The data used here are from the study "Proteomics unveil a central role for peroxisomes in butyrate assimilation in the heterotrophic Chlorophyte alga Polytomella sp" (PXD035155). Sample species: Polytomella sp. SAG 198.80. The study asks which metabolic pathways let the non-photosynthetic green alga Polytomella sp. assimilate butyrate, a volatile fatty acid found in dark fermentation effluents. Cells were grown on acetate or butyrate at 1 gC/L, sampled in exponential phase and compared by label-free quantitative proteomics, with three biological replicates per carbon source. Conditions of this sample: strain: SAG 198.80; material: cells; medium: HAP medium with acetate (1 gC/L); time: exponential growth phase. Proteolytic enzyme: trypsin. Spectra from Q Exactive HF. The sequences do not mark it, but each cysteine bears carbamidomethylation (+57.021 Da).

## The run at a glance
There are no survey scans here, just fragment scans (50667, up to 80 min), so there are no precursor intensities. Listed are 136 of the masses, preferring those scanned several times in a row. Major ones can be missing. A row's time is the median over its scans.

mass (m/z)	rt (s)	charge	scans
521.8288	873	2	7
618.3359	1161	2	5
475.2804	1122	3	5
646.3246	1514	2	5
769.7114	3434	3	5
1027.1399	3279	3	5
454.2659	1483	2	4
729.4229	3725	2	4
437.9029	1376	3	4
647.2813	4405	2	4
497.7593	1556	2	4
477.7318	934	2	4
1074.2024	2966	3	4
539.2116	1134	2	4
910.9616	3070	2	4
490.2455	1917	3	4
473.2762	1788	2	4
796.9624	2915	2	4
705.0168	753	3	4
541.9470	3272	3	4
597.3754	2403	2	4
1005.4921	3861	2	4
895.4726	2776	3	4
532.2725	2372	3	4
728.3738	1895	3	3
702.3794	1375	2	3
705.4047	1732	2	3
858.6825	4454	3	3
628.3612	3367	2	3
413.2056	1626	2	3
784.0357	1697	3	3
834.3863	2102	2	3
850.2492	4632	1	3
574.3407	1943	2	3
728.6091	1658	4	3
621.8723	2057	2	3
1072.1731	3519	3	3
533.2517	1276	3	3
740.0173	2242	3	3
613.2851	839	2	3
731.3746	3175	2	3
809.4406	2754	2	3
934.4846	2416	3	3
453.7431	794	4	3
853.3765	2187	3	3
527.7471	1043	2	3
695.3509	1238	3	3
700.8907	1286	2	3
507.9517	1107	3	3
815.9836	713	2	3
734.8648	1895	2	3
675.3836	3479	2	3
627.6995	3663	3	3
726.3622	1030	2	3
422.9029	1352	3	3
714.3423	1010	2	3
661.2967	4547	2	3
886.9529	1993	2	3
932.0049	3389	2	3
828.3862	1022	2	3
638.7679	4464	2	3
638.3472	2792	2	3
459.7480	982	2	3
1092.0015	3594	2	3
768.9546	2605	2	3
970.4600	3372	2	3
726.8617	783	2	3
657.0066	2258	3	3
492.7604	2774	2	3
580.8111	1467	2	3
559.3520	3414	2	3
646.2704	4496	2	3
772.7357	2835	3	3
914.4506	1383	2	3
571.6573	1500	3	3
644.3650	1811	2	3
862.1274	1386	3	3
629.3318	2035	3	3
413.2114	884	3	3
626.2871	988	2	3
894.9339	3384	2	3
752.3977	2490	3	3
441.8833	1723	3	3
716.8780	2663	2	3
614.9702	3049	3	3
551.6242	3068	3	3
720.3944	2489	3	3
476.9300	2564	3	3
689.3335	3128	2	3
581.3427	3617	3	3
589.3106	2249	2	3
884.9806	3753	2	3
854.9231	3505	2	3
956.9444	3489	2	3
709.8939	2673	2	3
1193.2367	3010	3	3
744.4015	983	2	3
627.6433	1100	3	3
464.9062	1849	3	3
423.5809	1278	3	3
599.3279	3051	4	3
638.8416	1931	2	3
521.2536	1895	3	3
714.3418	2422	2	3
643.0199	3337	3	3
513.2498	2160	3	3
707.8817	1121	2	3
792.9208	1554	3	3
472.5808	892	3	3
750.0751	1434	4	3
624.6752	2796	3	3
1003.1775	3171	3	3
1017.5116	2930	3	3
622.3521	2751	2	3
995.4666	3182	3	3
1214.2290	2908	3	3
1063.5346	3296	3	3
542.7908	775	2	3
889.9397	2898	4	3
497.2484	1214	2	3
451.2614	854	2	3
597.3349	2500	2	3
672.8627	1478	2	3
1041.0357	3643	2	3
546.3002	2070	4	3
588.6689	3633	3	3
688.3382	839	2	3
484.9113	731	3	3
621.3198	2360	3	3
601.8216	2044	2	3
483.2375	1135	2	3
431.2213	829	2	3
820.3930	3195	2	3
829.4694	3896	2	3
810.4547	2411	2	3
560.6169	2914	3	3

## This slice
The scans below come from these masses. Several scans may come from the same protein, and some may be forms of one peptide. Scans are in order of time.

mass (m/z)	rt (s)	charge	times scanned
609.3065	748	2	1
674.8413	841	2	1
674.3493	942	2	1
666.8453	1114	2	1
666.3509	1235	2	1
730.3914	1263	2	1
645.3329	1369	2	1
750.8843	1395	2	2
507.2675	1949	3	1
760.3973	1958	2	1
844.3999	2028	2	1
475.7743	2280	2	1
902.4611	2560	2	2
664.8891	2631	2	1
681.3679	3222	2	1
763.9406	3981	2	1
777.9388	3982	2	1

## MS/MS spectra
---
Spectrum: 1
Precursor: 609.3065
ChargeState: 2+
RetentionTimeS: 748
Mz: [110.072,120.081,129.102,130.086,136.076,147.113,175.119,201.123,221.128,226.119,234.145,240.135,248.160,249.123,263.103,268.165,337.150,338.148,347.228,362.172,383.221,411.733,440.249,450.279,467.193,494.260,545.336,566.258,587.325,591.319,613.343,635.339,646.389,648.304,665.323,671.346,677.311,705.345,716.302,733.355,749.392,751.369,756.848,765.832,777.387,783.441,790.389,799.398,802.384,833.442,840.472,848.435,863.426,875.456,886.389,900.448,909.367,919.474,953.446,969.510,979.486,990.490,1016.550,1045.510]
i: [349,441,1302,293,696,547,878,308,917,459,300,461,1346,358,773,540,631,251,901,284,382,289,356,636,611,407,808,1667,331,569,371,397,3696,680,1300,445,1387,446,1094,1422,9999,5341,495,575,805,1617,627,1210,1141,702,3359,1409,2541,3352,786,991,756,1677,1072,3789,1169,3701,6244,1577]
Peptide: TFEGHTASVLR
Match confidence: 90%
Protein: Guanine nucleotide-binding protein subunit beta-like protein (PPAR00522_LOCUS10094, A0A7S0YD85, Polytomella parva)
Matched peaks: 110.07 [H immonium] | 120.08 [F immonium] | 175.12 [y1] | 221.13 [a2] | 249.12 [b2] | 337.15 [b6^2] | 383.22 [y7-H2O^2] | 411.73 [y8-H2O^2] | 545.34 [y5] | 646.39 [y6] | 783.44 [y7] | 840.47 [y8] | 969.51 [y9]

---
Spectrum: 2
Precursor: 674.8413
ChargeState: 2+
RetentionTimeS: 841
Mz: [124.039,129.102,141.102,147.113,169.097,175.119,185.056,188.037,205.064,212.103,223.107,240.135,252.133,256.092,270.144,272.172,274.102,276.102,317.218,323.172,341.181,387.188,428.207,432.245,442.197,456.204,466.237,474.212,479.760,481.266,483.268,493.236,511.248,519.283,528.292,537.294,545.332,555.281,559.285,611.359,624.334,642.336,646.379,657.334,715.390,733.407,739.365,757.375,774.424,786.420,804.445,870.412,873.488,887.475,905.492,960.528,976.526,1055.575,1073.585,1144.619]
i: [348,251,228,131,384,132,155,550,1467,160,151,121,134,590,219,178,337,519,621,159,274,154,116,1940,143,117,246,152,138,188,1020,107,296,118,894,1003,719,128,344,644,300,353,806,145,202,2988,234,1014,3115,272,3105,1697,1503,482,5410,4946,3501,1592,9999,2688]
Peptide: GM(+15.99)APATASTLN(+0.98)GLK
Match confidence: 99%
Protein: Mitochondrial ATP synthase subunit ASA6 (PPAR00522_LOCUS7081, E6PBK8, Polytomella parva)
Matched peaks: 129.10 [y1-H2O] | 141.10 [int AP-CO] | 147.11 [y1] | 169.10 [int AP] | 205.06 [b2] | 212.10 [b3-CH4SO] | 240.14 [int APA] | 252.13 [int PAT-H2O] | 270.14 [int PAT] | 276.10 [b3] | 317.22 [y3] | 341.18 [int APAT] | 387.19 [int TLN(+0.98)G] | 432.25 [y4] | 479.76 [y10-H2O^2] | 528.29 [y11-H2O^2] | 537.29 [y11^2] | 545.33 [y5] | 646.38 [y6] | 733.41 [y7] | 804.45 [y8] | 887.48 [y9-H2O] | 905.49 [y9] | 976.53 [y10] | 1055.58 [y11-H2O] | 1073.59 [y11] | 1144.62 [y12]

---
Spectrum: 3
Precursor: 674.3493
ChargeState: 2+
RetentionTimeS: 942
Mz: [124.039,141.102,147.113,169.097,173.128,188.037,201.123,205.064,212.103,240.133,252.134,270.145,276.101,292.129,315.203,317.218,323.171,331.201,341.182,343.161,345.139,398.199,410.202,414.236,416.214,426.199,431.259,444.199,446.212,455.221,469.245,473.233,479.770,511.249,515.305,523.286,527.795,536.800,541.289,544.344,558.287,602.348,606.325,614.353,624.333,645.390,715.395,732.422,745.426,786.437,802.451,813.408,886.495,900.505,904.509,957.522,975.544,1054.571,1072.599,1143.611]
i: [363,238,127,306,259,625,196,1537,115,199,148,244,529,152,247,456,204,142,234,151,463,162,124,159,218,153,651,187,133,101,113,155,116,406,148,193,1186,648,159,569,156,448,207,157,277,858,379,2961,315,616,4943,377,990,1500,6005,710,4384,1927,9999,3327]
Compared with scan 2, this peptide measures about 0.98 Da lighter. The peaks in common include scan 2's b2, b3, y1 and y3. Moved by the same mass: scan 2's y4 to 431.26, y5 to 544.34, y6 to 645.39, y7 to 732.42, y9 to 904.51.
Peptide: GM(+15.99)APATASTLNGLK
Match confidence: 99%
Protein: Mitochondrial ATP synthase subunit ASA6 (PPAR00522_LOCUS7081, E6PBK8, Polytomella parva)
Matched peaks: 141.10 [int AP-CO] | 147.11 [y1] | 169.10 [int AP] | 205.06 [b2] | 212.10 [b3-CH4SO] | 240.13 [int APA] | 252.13 [int PAT-H2O] | 270.15 [int PAT] | 276.10 [b3] | 317.22 [y3] | 341.18 [int APAT] | 414.24 [y4-NH3] | 416.21 [int STLN] | 431.26 [y4] | 479.77 [y10-NH3^2] | 527.80 [y11-H2O^2] | 536.80 [y11^2] | 544.34 [y5] | 645.39 [y6] | 715.40 [y7-NH3] | 732.42 [y7] | 786.44 [y8-NH3] | 886.50 [y9-H2O] | 904.51 [y9] | 957.52 [y10-H2O] | 975.54 [y10] | 1072.60 [y11]

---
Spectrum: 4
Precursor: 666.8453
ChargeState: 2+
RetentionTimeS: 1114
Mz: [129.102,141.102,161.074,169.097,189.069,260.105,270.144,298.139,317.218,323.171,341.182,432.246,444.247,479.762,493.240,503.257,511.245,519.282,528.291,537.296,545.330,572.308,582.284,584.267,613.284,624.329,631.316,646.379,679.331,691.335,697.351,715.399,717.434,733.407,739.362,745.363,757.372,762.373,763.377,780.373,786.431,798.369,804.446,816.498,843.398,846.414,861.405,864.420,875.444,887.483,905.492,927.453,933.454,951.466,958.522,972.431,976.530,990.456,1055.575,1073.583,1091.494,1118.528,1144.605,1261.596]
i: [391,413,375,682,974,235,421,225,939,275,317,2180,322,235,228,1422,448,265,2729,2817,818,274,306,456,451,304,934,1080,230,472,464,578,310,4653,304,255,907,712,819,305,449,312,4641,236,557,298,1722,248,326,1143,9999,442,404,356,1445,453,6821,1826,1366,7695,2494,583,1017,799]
Against scan 2, this peptide measures about 15.99 Da lighter. The peaks in common include that scan's y5, y6, y7, y8, y9, y10, y11 and y11^2. Shifted by that mass: that scan's b2 to 189.07, b3 to 260.11.
Peptide: GMAPATASTLN(+0.98)GLK
Match confidence: 99%
Protein: Mitochondrial ATP synthase subunit ASA6 (PPAR00522_LOCUS7081, E6PBK8, Polytomella parva)
Matched peaks: 129.10 [y1-H2O] | 141.10 [int AP-CO] | 161.07 [a2] | 169.10 [int AP] | 189.07 [b2] | 260.11 [b3] | 270.14 [int PAT] | 317.22 [y3] | 341.18 [int APAT] | 432.25 [y4] | 444.25 [y9-H2O^2] | 479.76 [y10-H2O^2] | 528.29 [y11-H2O^2] | 537.30 [y11^2] | 545.33 [y5] | 646.38 [y6] | 715.40 [y7-H2O] | 733.41 [y7] | 786.43 [y8-H2O] | 804.45 [y8] | 887.48 [y9-H2O] | 905.49 [y9] | 958.52 [y10-H2O] | 976.53 [y10] | 1055.58 [y11-H2O] | 1073.58 [y11]

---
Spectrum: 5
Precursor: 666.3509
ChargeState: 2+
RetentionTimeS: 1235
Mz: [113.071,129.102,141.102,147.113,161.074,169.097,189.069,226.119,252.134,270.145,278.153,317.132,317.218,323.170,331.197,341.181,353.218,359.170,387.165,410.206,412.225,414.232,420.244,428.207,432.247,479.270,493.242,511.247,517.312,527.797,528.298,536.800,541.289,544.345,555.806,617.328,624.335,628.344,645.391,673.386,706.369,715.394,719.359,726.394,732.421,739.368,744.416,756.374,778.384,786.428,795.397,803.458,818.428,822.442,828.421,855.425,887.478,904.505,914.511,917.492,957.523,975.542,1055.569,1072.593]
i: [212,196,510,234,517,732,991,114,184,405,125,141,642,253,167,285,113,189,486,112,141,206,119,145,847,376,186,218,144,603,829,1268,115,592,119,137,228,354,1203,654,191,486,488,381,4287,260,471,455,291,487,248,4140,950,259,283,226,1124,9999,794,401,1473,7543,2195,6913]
Against scan 4, the neutral mass is about 0.99 Da lighter. The peaks in common include scan 4's b2 and y3. Moved by the same mass: that scan's y5 to 544.35, y6 to 645.39, y7 to 732.42, y8 to 803.46, y9 to 904.51.
Peptide: GMAPATASTLNGLK
Match confidence: 99%
Protein: Mitochondrial ATP synthase subunit ASA6 (PPAR00522_LOCUS7081, E6PBK8, Polytomella parva)
Matched peaks: 129.10 [y1-H2O] | 141.10 [int AP-CO] | 147.11 [y1] | 161.07 [a2] | 169.10 [int AP] | 189.07 [b2] | 252.13 [int PAT-H2O] | 270.15 [int PAT] | 317.22 [y3] | 341.18 [int APAT] | 414.23 [y4-NH3] | 479.27 [y10-H2O^2] | 527.80 [y11-H2O^2] | 536.80 [y11^2] | 544.35 [y5] | 645.39 [y6] | 715.39 [y7-NH3] | 732.42 [y7] | 786.43 [y8-NH3] | 803.46 [y8] | 887.48 [y9-NH3] | 904.51 [y9] | 957.52 [y10-H2O] | 975.54 [y10] | 1055.57 [y11-NH3] | 1072.59 [y11]

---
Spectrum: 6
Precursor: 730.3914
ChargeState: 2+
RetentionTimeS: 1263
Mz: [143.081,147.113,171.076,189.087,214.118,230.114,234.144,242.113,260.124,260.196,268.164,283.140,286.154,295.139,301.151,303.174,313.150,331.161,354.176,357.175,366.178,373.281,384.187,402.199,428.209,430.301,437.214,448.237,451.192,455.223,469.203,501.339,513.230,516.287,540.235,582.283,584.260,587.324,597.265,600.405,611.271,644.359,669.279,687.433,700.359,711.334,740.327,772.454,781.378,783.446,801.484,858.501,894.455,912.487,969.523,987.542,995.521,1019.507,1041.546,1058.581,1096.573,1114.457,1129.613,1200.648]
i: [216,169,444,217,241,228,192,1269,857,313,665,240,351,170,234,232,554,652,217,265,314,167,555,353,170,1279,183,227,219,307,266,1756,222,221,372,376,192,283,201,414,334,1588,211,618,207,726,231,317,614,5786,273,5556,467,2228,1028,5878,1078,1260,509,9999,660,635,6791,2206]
Peptide: TSAAAAEGNSVAGIIK
Match confidence: 99%
Protein: Mitochondrial ATP synthase subunit ASA6 (PPAR00522_LOCUS7081, E6PBK8, Polytomella parva)
Matched peaks: 143.08 [int AA] | 147.11 [y1] | 171.08 [b2-H2O] | 189.09 [b2] | 214.12 [int AAA] | 230.11 [int SAA] | 242.11 [b3-H2O] | 260.12 [b3] | 260.20 [y2] | 283.14 [int NSV-H2O] | 301.15 [int NSV] | 313.15 [b4-H2O] | 331.16 [b4] | 373.28 [y3] | 384.19 [b5-H2O] | 402.20 [b5] | 430.30 [y4] | 455.22 [b6-H2O] | 501.34 [y5] | 584.26 [b7-H2O] | 600.41 [y6] | 687.43 [y7] | 801.48 [y8] | 858.50 [y9] | 969.52 [y10-H2O] | 987.54 [y10] | 1041.55 [y11-NH3] | 1058.58 [y11] | 1129.61 [y12] | 1200.65 [y13]

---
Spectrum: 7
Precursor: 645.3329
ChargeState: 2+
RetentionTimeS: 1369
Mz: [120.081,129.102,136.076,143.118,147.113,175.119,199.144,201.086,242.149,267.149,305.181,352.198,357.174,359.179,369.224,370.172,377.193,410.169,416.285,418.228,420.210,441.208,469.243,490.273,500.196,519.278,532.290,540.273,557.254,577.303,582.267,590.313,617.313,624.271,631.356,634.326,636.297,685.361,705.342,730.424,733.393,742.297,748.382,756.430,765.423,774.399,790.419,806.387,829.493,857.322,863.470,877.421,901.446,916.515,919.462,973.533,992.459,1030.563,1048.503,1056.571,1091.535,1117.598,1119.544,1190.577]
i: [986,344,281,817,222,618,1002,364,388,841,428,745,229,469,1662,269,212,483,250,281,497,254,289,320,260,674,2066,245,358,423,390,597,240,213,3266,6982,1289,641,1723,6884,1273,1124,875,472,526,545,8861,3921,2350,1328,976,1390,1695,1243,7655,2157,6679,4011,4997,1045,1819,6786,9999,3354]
Peptide: VVVWTDATEAAK
Match confidence: 90%
Protein: Guanine nucleotide-binding protein subunit beta-like protein (PPAR00522_LOCUS10094, A0A7S0YD85, Polytomella parva)
Matched peaks: 129.10 [y1-H2O] | 147.11 [y1] | 199.14 [b2] | 418.23 [y4] | 519.28 [y5] | 590.31 [y6] | 705.34 [y7] | 806.39 [y8] | 992.46 [y9] | 1091.54 [y10]
Probable second peptide in the scan: GLSGGSVVVYPPR, 2+, precursor 644.36. Ions: 175.12 [y1] | 369.22 [y3] | 532.29 [y4] | 631.36 [y5] | 730.42 [y6] | 829.49 [y7] | 1030.56 [y10] | 1117.60 [y11]

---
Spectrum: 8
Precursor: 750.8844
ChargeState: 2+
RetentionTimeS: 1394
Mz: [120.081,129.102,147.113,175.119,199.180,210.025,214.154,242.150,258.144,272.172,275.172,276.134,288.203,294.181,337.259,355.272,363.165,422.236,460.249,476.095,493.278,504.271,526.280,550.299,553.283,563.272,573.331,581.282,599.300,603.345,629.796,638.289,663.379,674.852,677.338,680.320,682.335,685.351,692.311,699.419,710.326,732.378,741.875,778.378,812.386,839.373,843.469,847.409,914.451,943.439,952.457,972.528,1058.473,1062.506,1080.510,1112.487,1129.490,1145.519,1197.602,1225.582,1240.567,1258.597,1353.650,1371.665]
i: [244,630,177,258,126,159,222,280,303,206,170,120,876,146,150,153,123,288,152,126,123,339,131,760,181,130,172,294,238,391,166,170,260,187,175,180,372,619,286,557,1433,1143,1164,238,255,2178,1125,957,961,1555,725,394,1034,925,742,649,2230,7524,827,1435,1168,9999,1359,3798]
Peptide: QLIGNQDEVTDLR
Match confidence: 90%
Protein: Guanine nucleotide-binding protein subunit beta-like protein (PPAR00522_LOCUS10094, A0A7S0YD85, Polytomella parva)
Matched peaks: 175.12 [y1] | 214.15 [a2] | 242.15 [b2] | 288.20 [y2] | 504.27 [y4] | 603.35 [y5] | 732.38 [y6] | 741.88 [parent-H2O^2] | 847.41 [y7]

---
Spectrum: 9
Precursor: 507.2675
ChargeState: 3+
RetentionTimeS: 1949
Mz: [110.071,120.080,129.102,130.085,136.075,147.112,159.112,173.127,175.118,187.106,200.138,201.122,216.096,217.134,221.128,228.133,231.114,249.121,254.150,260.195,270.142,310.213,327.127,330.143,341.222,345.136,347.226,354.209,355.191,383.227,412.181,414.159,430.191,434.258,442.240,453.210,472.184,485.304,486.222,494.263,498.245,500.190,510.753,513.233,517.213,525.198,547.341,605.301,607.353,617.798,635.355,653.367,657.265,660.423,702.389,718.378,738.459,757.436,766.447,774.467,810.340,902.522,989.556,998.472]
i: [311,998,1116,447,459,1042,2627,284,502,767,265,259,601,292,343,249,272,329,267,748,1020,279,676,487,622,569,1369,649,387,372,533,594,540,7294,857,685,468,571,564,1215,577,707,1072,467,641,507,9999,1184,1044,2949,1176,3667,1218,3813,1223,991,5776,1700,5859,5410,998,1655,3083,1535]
Peptide: SVNETSGANLLSSLK
Match confidence: 99%
Protein: Mitochondrial ATP synthase subunit ASA6 (PPAR00522_LOCUS7081, E6PBK8, Polytomella parva)
Matched peaks: 129.10 [y1-H2O] | 130.09 [y1-NH3] | 147.11 [y1] | 159.11 [a2] | 173.13 [int LS-CO] | 187.11 [b2] | 200.14 [int NL-CO] | 201.12 [int LS] | 216.10 [int SGA] | 228.13 [int NL] | 260.20 [y2] | 327.13 [int NET-H2O] | 345.14 [int NET] | 347.23 [y3] | 412.18 [b4-H2O] | 430.19 [b4] | 434.26 [y4] | 547.34 [y5] | 660.42 [y6] | 757.44 [y7-NH3] | 774.47 [y7] | 902.52 [y9] | 989.56 [y10]

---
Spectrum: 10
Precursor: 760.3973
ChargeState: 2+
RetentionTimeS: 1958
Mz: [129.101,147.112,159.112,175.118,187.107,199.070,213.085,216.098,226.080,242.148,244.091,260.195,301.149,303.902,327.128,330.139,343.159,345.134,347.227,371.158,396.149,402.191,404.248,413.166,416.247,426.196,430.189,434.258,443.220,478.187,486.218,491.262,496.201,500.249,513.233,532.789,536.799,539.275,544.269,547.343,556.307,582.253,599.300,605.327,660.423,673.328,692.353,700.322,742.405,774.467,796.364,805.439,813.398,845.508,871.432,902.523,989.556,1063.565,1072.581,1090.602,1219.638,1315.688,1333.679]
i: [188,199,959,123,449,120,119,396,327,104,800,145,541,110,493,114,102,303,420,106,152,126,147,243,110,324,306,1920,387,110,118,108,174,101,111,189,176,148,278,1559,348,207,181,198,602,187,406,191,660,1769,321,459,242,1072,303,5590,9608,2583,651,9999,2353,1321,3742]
The same neutral mass as scan 9, in a different charge state and at about the same time. Shared peaks include that scan's y2, y3, y4, y5, y6, y7, y9 and y10.
Peptide: SVNETSGANLLSSLK
Match confidence: 99%
Protein: Mitochondrial ATP synthase subunit ASA6 (PPAR00522_LOCUS7081, E6PBK8, Polytomella parva)
Matched peaks: 129.10 [y1-H2O] | 147.11 [y1] | 159.11 [a2] | 187.11 [b2] | 216.10 [int SGA] | 226.08 [int NE-H2O] | 244.09 [int NE] | 260.20 [y2] | 301.15 [b3] | 330.14 [int SGAN] | 343.16 [int VNE] | 347.23 [y3] | 413.17 [b4-NH3] | 416.25 [y4-H2O] | 430.19 [b4] | 434.26 [y4] | 536.80 [y11-H2O^2] | 547.34 [y5] | 660.42 [y6] | 774.47 [y7] | 845.51 [y8] | 902.52 [y9] | 989.56 [y10] | 1090.60 [y11] | 1219.64 [y12] | 1315.69 [y13-H2O] | 1333.68 [y13]

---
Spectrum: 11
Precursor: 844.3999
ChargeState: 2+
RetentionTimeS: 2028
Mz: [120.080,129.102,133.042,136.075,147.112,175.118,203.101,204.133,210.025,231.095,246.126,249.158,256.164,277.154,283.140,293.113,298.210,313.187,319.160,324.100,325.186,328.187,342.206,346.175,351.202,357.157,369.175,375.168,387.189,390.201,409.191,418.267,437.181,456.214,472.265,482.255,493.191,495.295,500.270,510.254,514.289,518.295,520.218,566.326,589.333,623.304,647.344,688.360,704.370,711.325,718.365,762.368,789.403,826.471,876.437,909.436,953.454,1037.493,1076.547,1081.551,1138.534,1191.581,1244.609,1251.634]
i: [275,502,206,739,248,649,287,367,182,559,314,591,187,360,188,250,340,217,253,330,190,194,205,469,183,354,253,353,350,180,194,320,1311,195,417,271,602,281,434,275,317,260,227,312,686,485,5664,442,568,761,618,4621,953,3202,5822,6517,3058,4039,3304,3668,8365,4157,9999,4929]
Peptide: GFYEDSISAEALTER
Match confidence: 99%
Protein: Guanylate kinase 1 (PPAR00522_LOCUS17273, A0A7S0YRS8, Polytomella parva)
Matched peaks: 120.08 [F immonium] | 136.08 [Y immonium] | 175.12 [y1] | 500.27 [y4-H2O] | 518.30 [y4] | 589.33 [y5] | 718.37 [y6] | 789.40 [y7] | 876.44 [y8] | 1076.55 [y10] | 1191.58 [y11]

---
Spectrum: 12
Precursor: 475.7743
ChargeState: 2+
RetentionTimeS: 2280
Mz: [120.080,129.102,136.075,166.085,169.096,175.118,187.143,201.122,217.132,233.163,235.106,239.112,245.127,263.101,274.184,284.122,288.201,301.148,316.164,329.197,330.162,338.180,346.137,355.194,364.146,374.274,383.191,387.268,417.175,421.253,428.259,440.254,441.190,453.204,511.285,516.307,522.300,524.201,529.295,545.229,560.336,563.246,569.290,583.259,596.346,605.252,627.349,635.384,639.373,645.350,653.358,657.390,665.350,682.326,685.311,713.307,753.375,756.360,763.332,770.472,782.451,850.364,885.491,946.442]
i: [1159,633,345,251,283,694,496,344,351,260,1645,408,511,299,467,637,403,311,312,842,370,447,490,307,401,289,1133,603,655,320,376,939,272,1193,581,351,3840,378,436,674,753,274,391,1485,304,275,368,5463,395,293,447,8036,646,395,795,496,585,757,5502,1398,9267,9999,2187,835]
Peptide: APFITVFR
Match confidence: 99%
Protein: Peroxisomal membrane protein (PPAR00522_LOCUS17133, A0A7S0V9X4, Polytomella parva)
Matched peaks: 120.08 [F immonium] | 169.10 [b2] | 175.12 [y1] | 316.16 [b3] | 421.25 [y3] | 440.25 [y7^2] | 522.30 [y4] | 635.38 [y5] | 782.45 [y6]

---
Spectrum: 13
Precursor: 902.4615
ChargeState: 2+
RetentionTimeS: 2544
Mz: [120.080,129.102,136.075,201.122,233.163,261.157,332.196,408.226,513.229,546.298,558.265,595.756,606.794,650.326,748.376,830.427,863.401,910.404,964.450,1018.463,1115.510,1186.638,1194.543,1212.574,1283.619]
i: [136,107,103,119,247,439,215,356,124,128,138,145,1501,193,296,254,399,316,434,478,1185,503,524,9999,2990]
Peptide: FIFIAPPSQEELEQR
Match confidence: 90%
Protein: Guanylate kinase 1 (PPAR00522_LOCUS17273, A0A7S0YRS8, Polytomella parva)
Matched peaks: 120.08 [F immonium] | 233.16 [a2] | 261.16 [b2] | 332.20 [int FIA] | 408.23 [b3] | 558.27 [y9^2] | 606.79 [y10^2] | 1018.46 [y8] | 1115.51 [y9] | 1194.54 [y10-H2O] | 1212.57 [y10] | 1283.62 [y11]

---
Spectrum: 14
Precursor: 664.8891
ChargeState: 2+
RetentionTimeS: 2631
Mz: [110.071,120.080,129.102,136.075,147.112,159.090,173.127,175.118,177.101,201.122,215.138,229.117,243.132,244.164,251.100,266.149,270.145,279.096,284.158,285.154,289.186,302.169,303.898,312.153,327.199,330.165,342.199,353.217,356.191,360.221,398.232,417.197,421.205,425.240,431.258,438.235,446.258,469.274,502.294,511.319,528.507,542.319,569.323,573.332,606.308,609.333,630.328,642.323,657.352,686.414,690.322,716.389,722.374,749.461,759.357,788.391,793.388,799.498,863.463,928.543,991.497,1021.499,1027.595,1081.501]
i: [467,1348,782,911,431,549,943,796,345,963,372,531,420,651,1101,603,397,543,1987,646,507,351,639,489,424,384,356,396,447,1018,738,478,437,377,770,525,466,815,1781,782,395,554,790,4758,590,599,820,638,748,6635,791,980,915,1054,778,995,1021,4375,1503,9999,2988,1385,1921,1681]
Peptide: LSTVEILAAAAAAK
Match confidence: 99%
Protein: Small-subunit processome Utp12 domain-containing protein (PPAR00522_LOCUS7549, A0A7S0USY5, Polytomella parva)
Matched peaks: 129.10 [y1-H2O] | 147.11 [y1] | 173.13 [a2] | 201.12 [b2] | 215.14 [int EI-CO] | 229.12 [int VE] | 243.13 [int EI] | 284.16 [b3-H2O] | 285.15 [int AAAA] | 289.19 [y3] | 302.17 [b3] | 312.15 [int TVE-H2O] | 327.20 [int LAAA] | 330.17 [int TVE] | 342.20 [int VEI] | 360.22 [y4] | 417.20 [int STVE] | 431.26 [y5] | 502.29 [y6] | 573.33 [y7] | 686.41 [y8] | 799.50 [y9] | 928.54 [y10]

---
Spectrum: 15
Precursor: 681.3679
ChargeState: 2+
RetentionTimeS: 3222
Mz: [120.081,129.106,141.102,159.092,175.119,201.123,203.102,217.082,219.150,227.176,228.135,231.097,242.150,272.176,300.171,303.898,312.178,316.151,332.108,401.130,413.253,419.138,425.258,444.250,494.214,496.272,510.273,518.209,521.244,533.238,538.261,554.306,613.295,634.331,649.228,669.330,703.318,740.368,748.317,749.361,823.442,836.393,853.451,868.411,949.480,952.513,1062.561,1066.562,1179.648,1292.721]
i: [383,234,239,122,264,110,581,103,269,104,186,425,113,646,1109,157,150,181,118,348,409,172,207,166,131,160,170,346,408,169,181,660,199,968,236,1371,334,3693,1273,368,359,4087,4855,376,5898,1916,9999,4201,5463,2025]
Peptide: IWLLSDLSCVR
Match confidence: 99%
Protein: Guanine nucleotide-binding protein subunit beta-like protein (PPAR00522_LOCUS10094, A0A7S0YD85, Polytomella parva)
Matched peaks: 159.09 [W immonium] | 175.12 [y1] | 201.12 [int LS] | 227.18 [int LL] | 272.18 [a2] | 300.17 [b2] | 316.15 [int LSD] | 413.25 [b3] | 634.33 [y5] | 749.36 [y6] | 836.39 [y7] | 949.48 [y8] | 1062.56 [y9]
Probable second peptide in the scan: TESDSEVLLNVLADEIHR, 3+, precursor 680.68. Ions: 231.10 [b2] | 312.18 [y2] | 554.31 [y4] | 649.23 [b6] | 669.33 [y5] | 740.37 [y6] | 853.45 [y7] | 1066.56 [y9] | 1179.65 [y10]

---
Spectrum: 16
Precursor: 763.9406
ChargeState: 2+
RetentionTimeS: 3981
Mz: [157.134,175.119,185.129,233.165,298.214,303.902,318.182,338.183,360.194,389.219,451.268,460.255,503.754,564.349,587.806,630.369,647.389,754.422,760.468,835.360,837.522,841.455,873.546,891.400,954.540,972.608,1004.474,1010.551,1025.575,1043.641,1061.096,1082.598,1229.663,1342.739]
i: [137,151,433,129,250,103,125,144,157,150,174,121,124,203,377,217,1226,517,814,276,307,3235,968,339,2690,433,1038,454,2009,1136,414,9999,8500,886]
Peptide: IALFGALSW(+3.99)ILYR
Match confidence: 90%
Protein: Mitochondrial ATP synthase subunit ASA6 (PPAR00522_LOCUS7081, E6PBK8, Polytomella parva)
Matched peaks: 157.13 [a2] | 175.12 [y1] | 185.13 [b2] | 298.21 [b3] | 318.18 [int LFG] | 338.18 [y2] | 389.22 [int ALFG] | 451.27 [y3] | 564.35 [y4] | 754.42 [y5] | 841.46 [y6] | 954.54 [y7] | 1025.58 [y8] | 1082.60 [y9] | 1229.66 [y10] | 1342.74 [y11]

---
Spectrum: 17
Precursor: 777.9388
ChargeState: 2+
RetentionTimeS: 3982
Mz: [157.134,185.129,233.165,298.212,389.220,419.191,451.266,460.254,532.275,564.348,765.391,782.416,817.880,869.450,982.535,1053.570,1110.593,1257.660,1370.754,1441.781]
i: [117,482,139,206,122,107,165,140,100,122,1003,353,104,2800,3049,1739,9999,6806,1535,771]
Relative to scan 16, this peptide measures about 28.00 Da heavier. The peaks in common include that scan's b2, b3, y3 and y4. Shifted by that mass: that scan's y5 to 782.42, y6 to 869.45, y7 to 982.54, y8 to 1053.57, y9 to 1110.59.
Peptide: IALFGALSW(+31.99)ILYR
Match confidence: 90%
Protein: Mitochondrial ATP synthase subunit ASA6 (PPAR00522_LOCUS7081, E6PBK8, Polytomella parva)
Matched peaks: 157.13 [a2] | 185.13 [b2] | 298.21 [b3] | 389.22 [int ALFG] | 419.19 [int LSW(+31.99)] | 451.27 [y3] | 532.28 [int LSW(+31.99)I] | 564.35 [y4] | 765.39 [y5-NH3] | 782.42 [y5] | 869.45 [y6] | 982.54 [y7] | 1053.57 [y8] | 1110.59 [y9] | 1257.66 [y10] | 1370.75 [y11] | 1441.78 [y12]

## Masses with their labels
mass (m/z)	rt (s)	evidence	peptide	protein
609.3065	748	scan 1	TFEGHTASVLR	Guanine nucleotide-binding protein subunit beta-like protein (A0A7S0YD85)
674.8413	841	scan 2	GM(+15.99)APATASTLN(+0.98)GLK	Mitochondrial ATP synthase subunit ASA6 (E6PBK8)
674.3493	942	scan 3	GM(+15.99)APATASTLNGLK	Mitochondrial ATP synthase subunit ASA6 (E6PBK8)
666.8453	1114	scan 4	GMAPATASTLN(+0.98)GLK	Mitochondrial ATP synthase subunit ASA6 (E6PBK8)
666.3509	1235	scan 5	GMAPATASTLNGLK	Mitochondrial ATP synthase subunit ASA6 (E6PBK8)
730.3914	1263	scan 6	TSAAAAEGNSVAGIIK	Mitochondrial ATP synthase subunit ASA6 (E6PBK8)
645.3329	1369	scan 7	VVVWTDATEAAK	Guanine nucleotide-binding protein subunit beta-like protein (A0A7S0YD85)
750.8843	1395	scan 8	QLIGNQDEVTDLR	Guanine nucleotide-binding protein subunit beta-like protein (A0A7S0YD85)
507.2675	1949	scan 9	SVNETSGANLLSSLK	Mitochondrial ATP synthase subunit ASA6 (E6PBK8)
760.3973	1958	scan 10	SVNETSGANLLSSLK	Mitochondrial ATP synthase subunit ASA6 (E6PBK8)
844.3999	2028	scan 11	GFYEDSISAEALTER	Guanylate kinase 1 (A0A7S0YRS8)
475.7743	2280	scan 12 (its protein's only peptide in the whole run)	APFITVFR	Peroxisomal membrane protein (A0A7S0V9X4) (rests on one peptide)
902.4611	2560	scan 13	FIFIAPPSQEELEQR	Guanylate kinase 1 (A0A7S0YRS8)
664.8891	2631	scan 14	LSTVEILAAAAAAK	Small-subunit processome Utp12 domain-containing protein (A0A7S0USY5)
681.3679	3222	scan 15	IWLLSDLSCVR	Guanine nucleotide-binding protein subunit beta-like protein (A0A7S0YD85)
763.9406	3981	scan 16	IALFGALSW(+3.99)ILYR	Mitochondrial ATP synthase subunit ASA6 (E6PBK8)
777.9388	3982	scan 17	IALFGALSW(+31.99)ILYR	Mitochondrial ATP synthase subunit ASA6 (E6PBK8)

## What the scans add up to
- Scans 1, 7, 8 and 15: 4 peptides of Guanine nucleotide-binding protein subunit beta-like protein (PPAR00522_LOCUS10094, A0A7S0YD85, Polytomella parva). These scans cover residues 170-182, 467-488 and 550-561 of its 571 residues.
- Scans 2, 3, 4, 5, 6, 9, 10, 16 and 17: 4 peptides of Mitochondrial ATP synthase subunit ASA6 (PPAR00522_LOCUS7081, E6PBK8, Polytomella parva). These scans cover residues 22-52, 77-89 and 131-144 of its 151 residues.
- Scans 11 and 13: 2 peptides of Guanylate kinase 1 (PPAR00522_LOCUS17273, A0A7S0YRS8, Polytomella parva). These scans cover residues 167-181 and 235-249 of its 397 residues.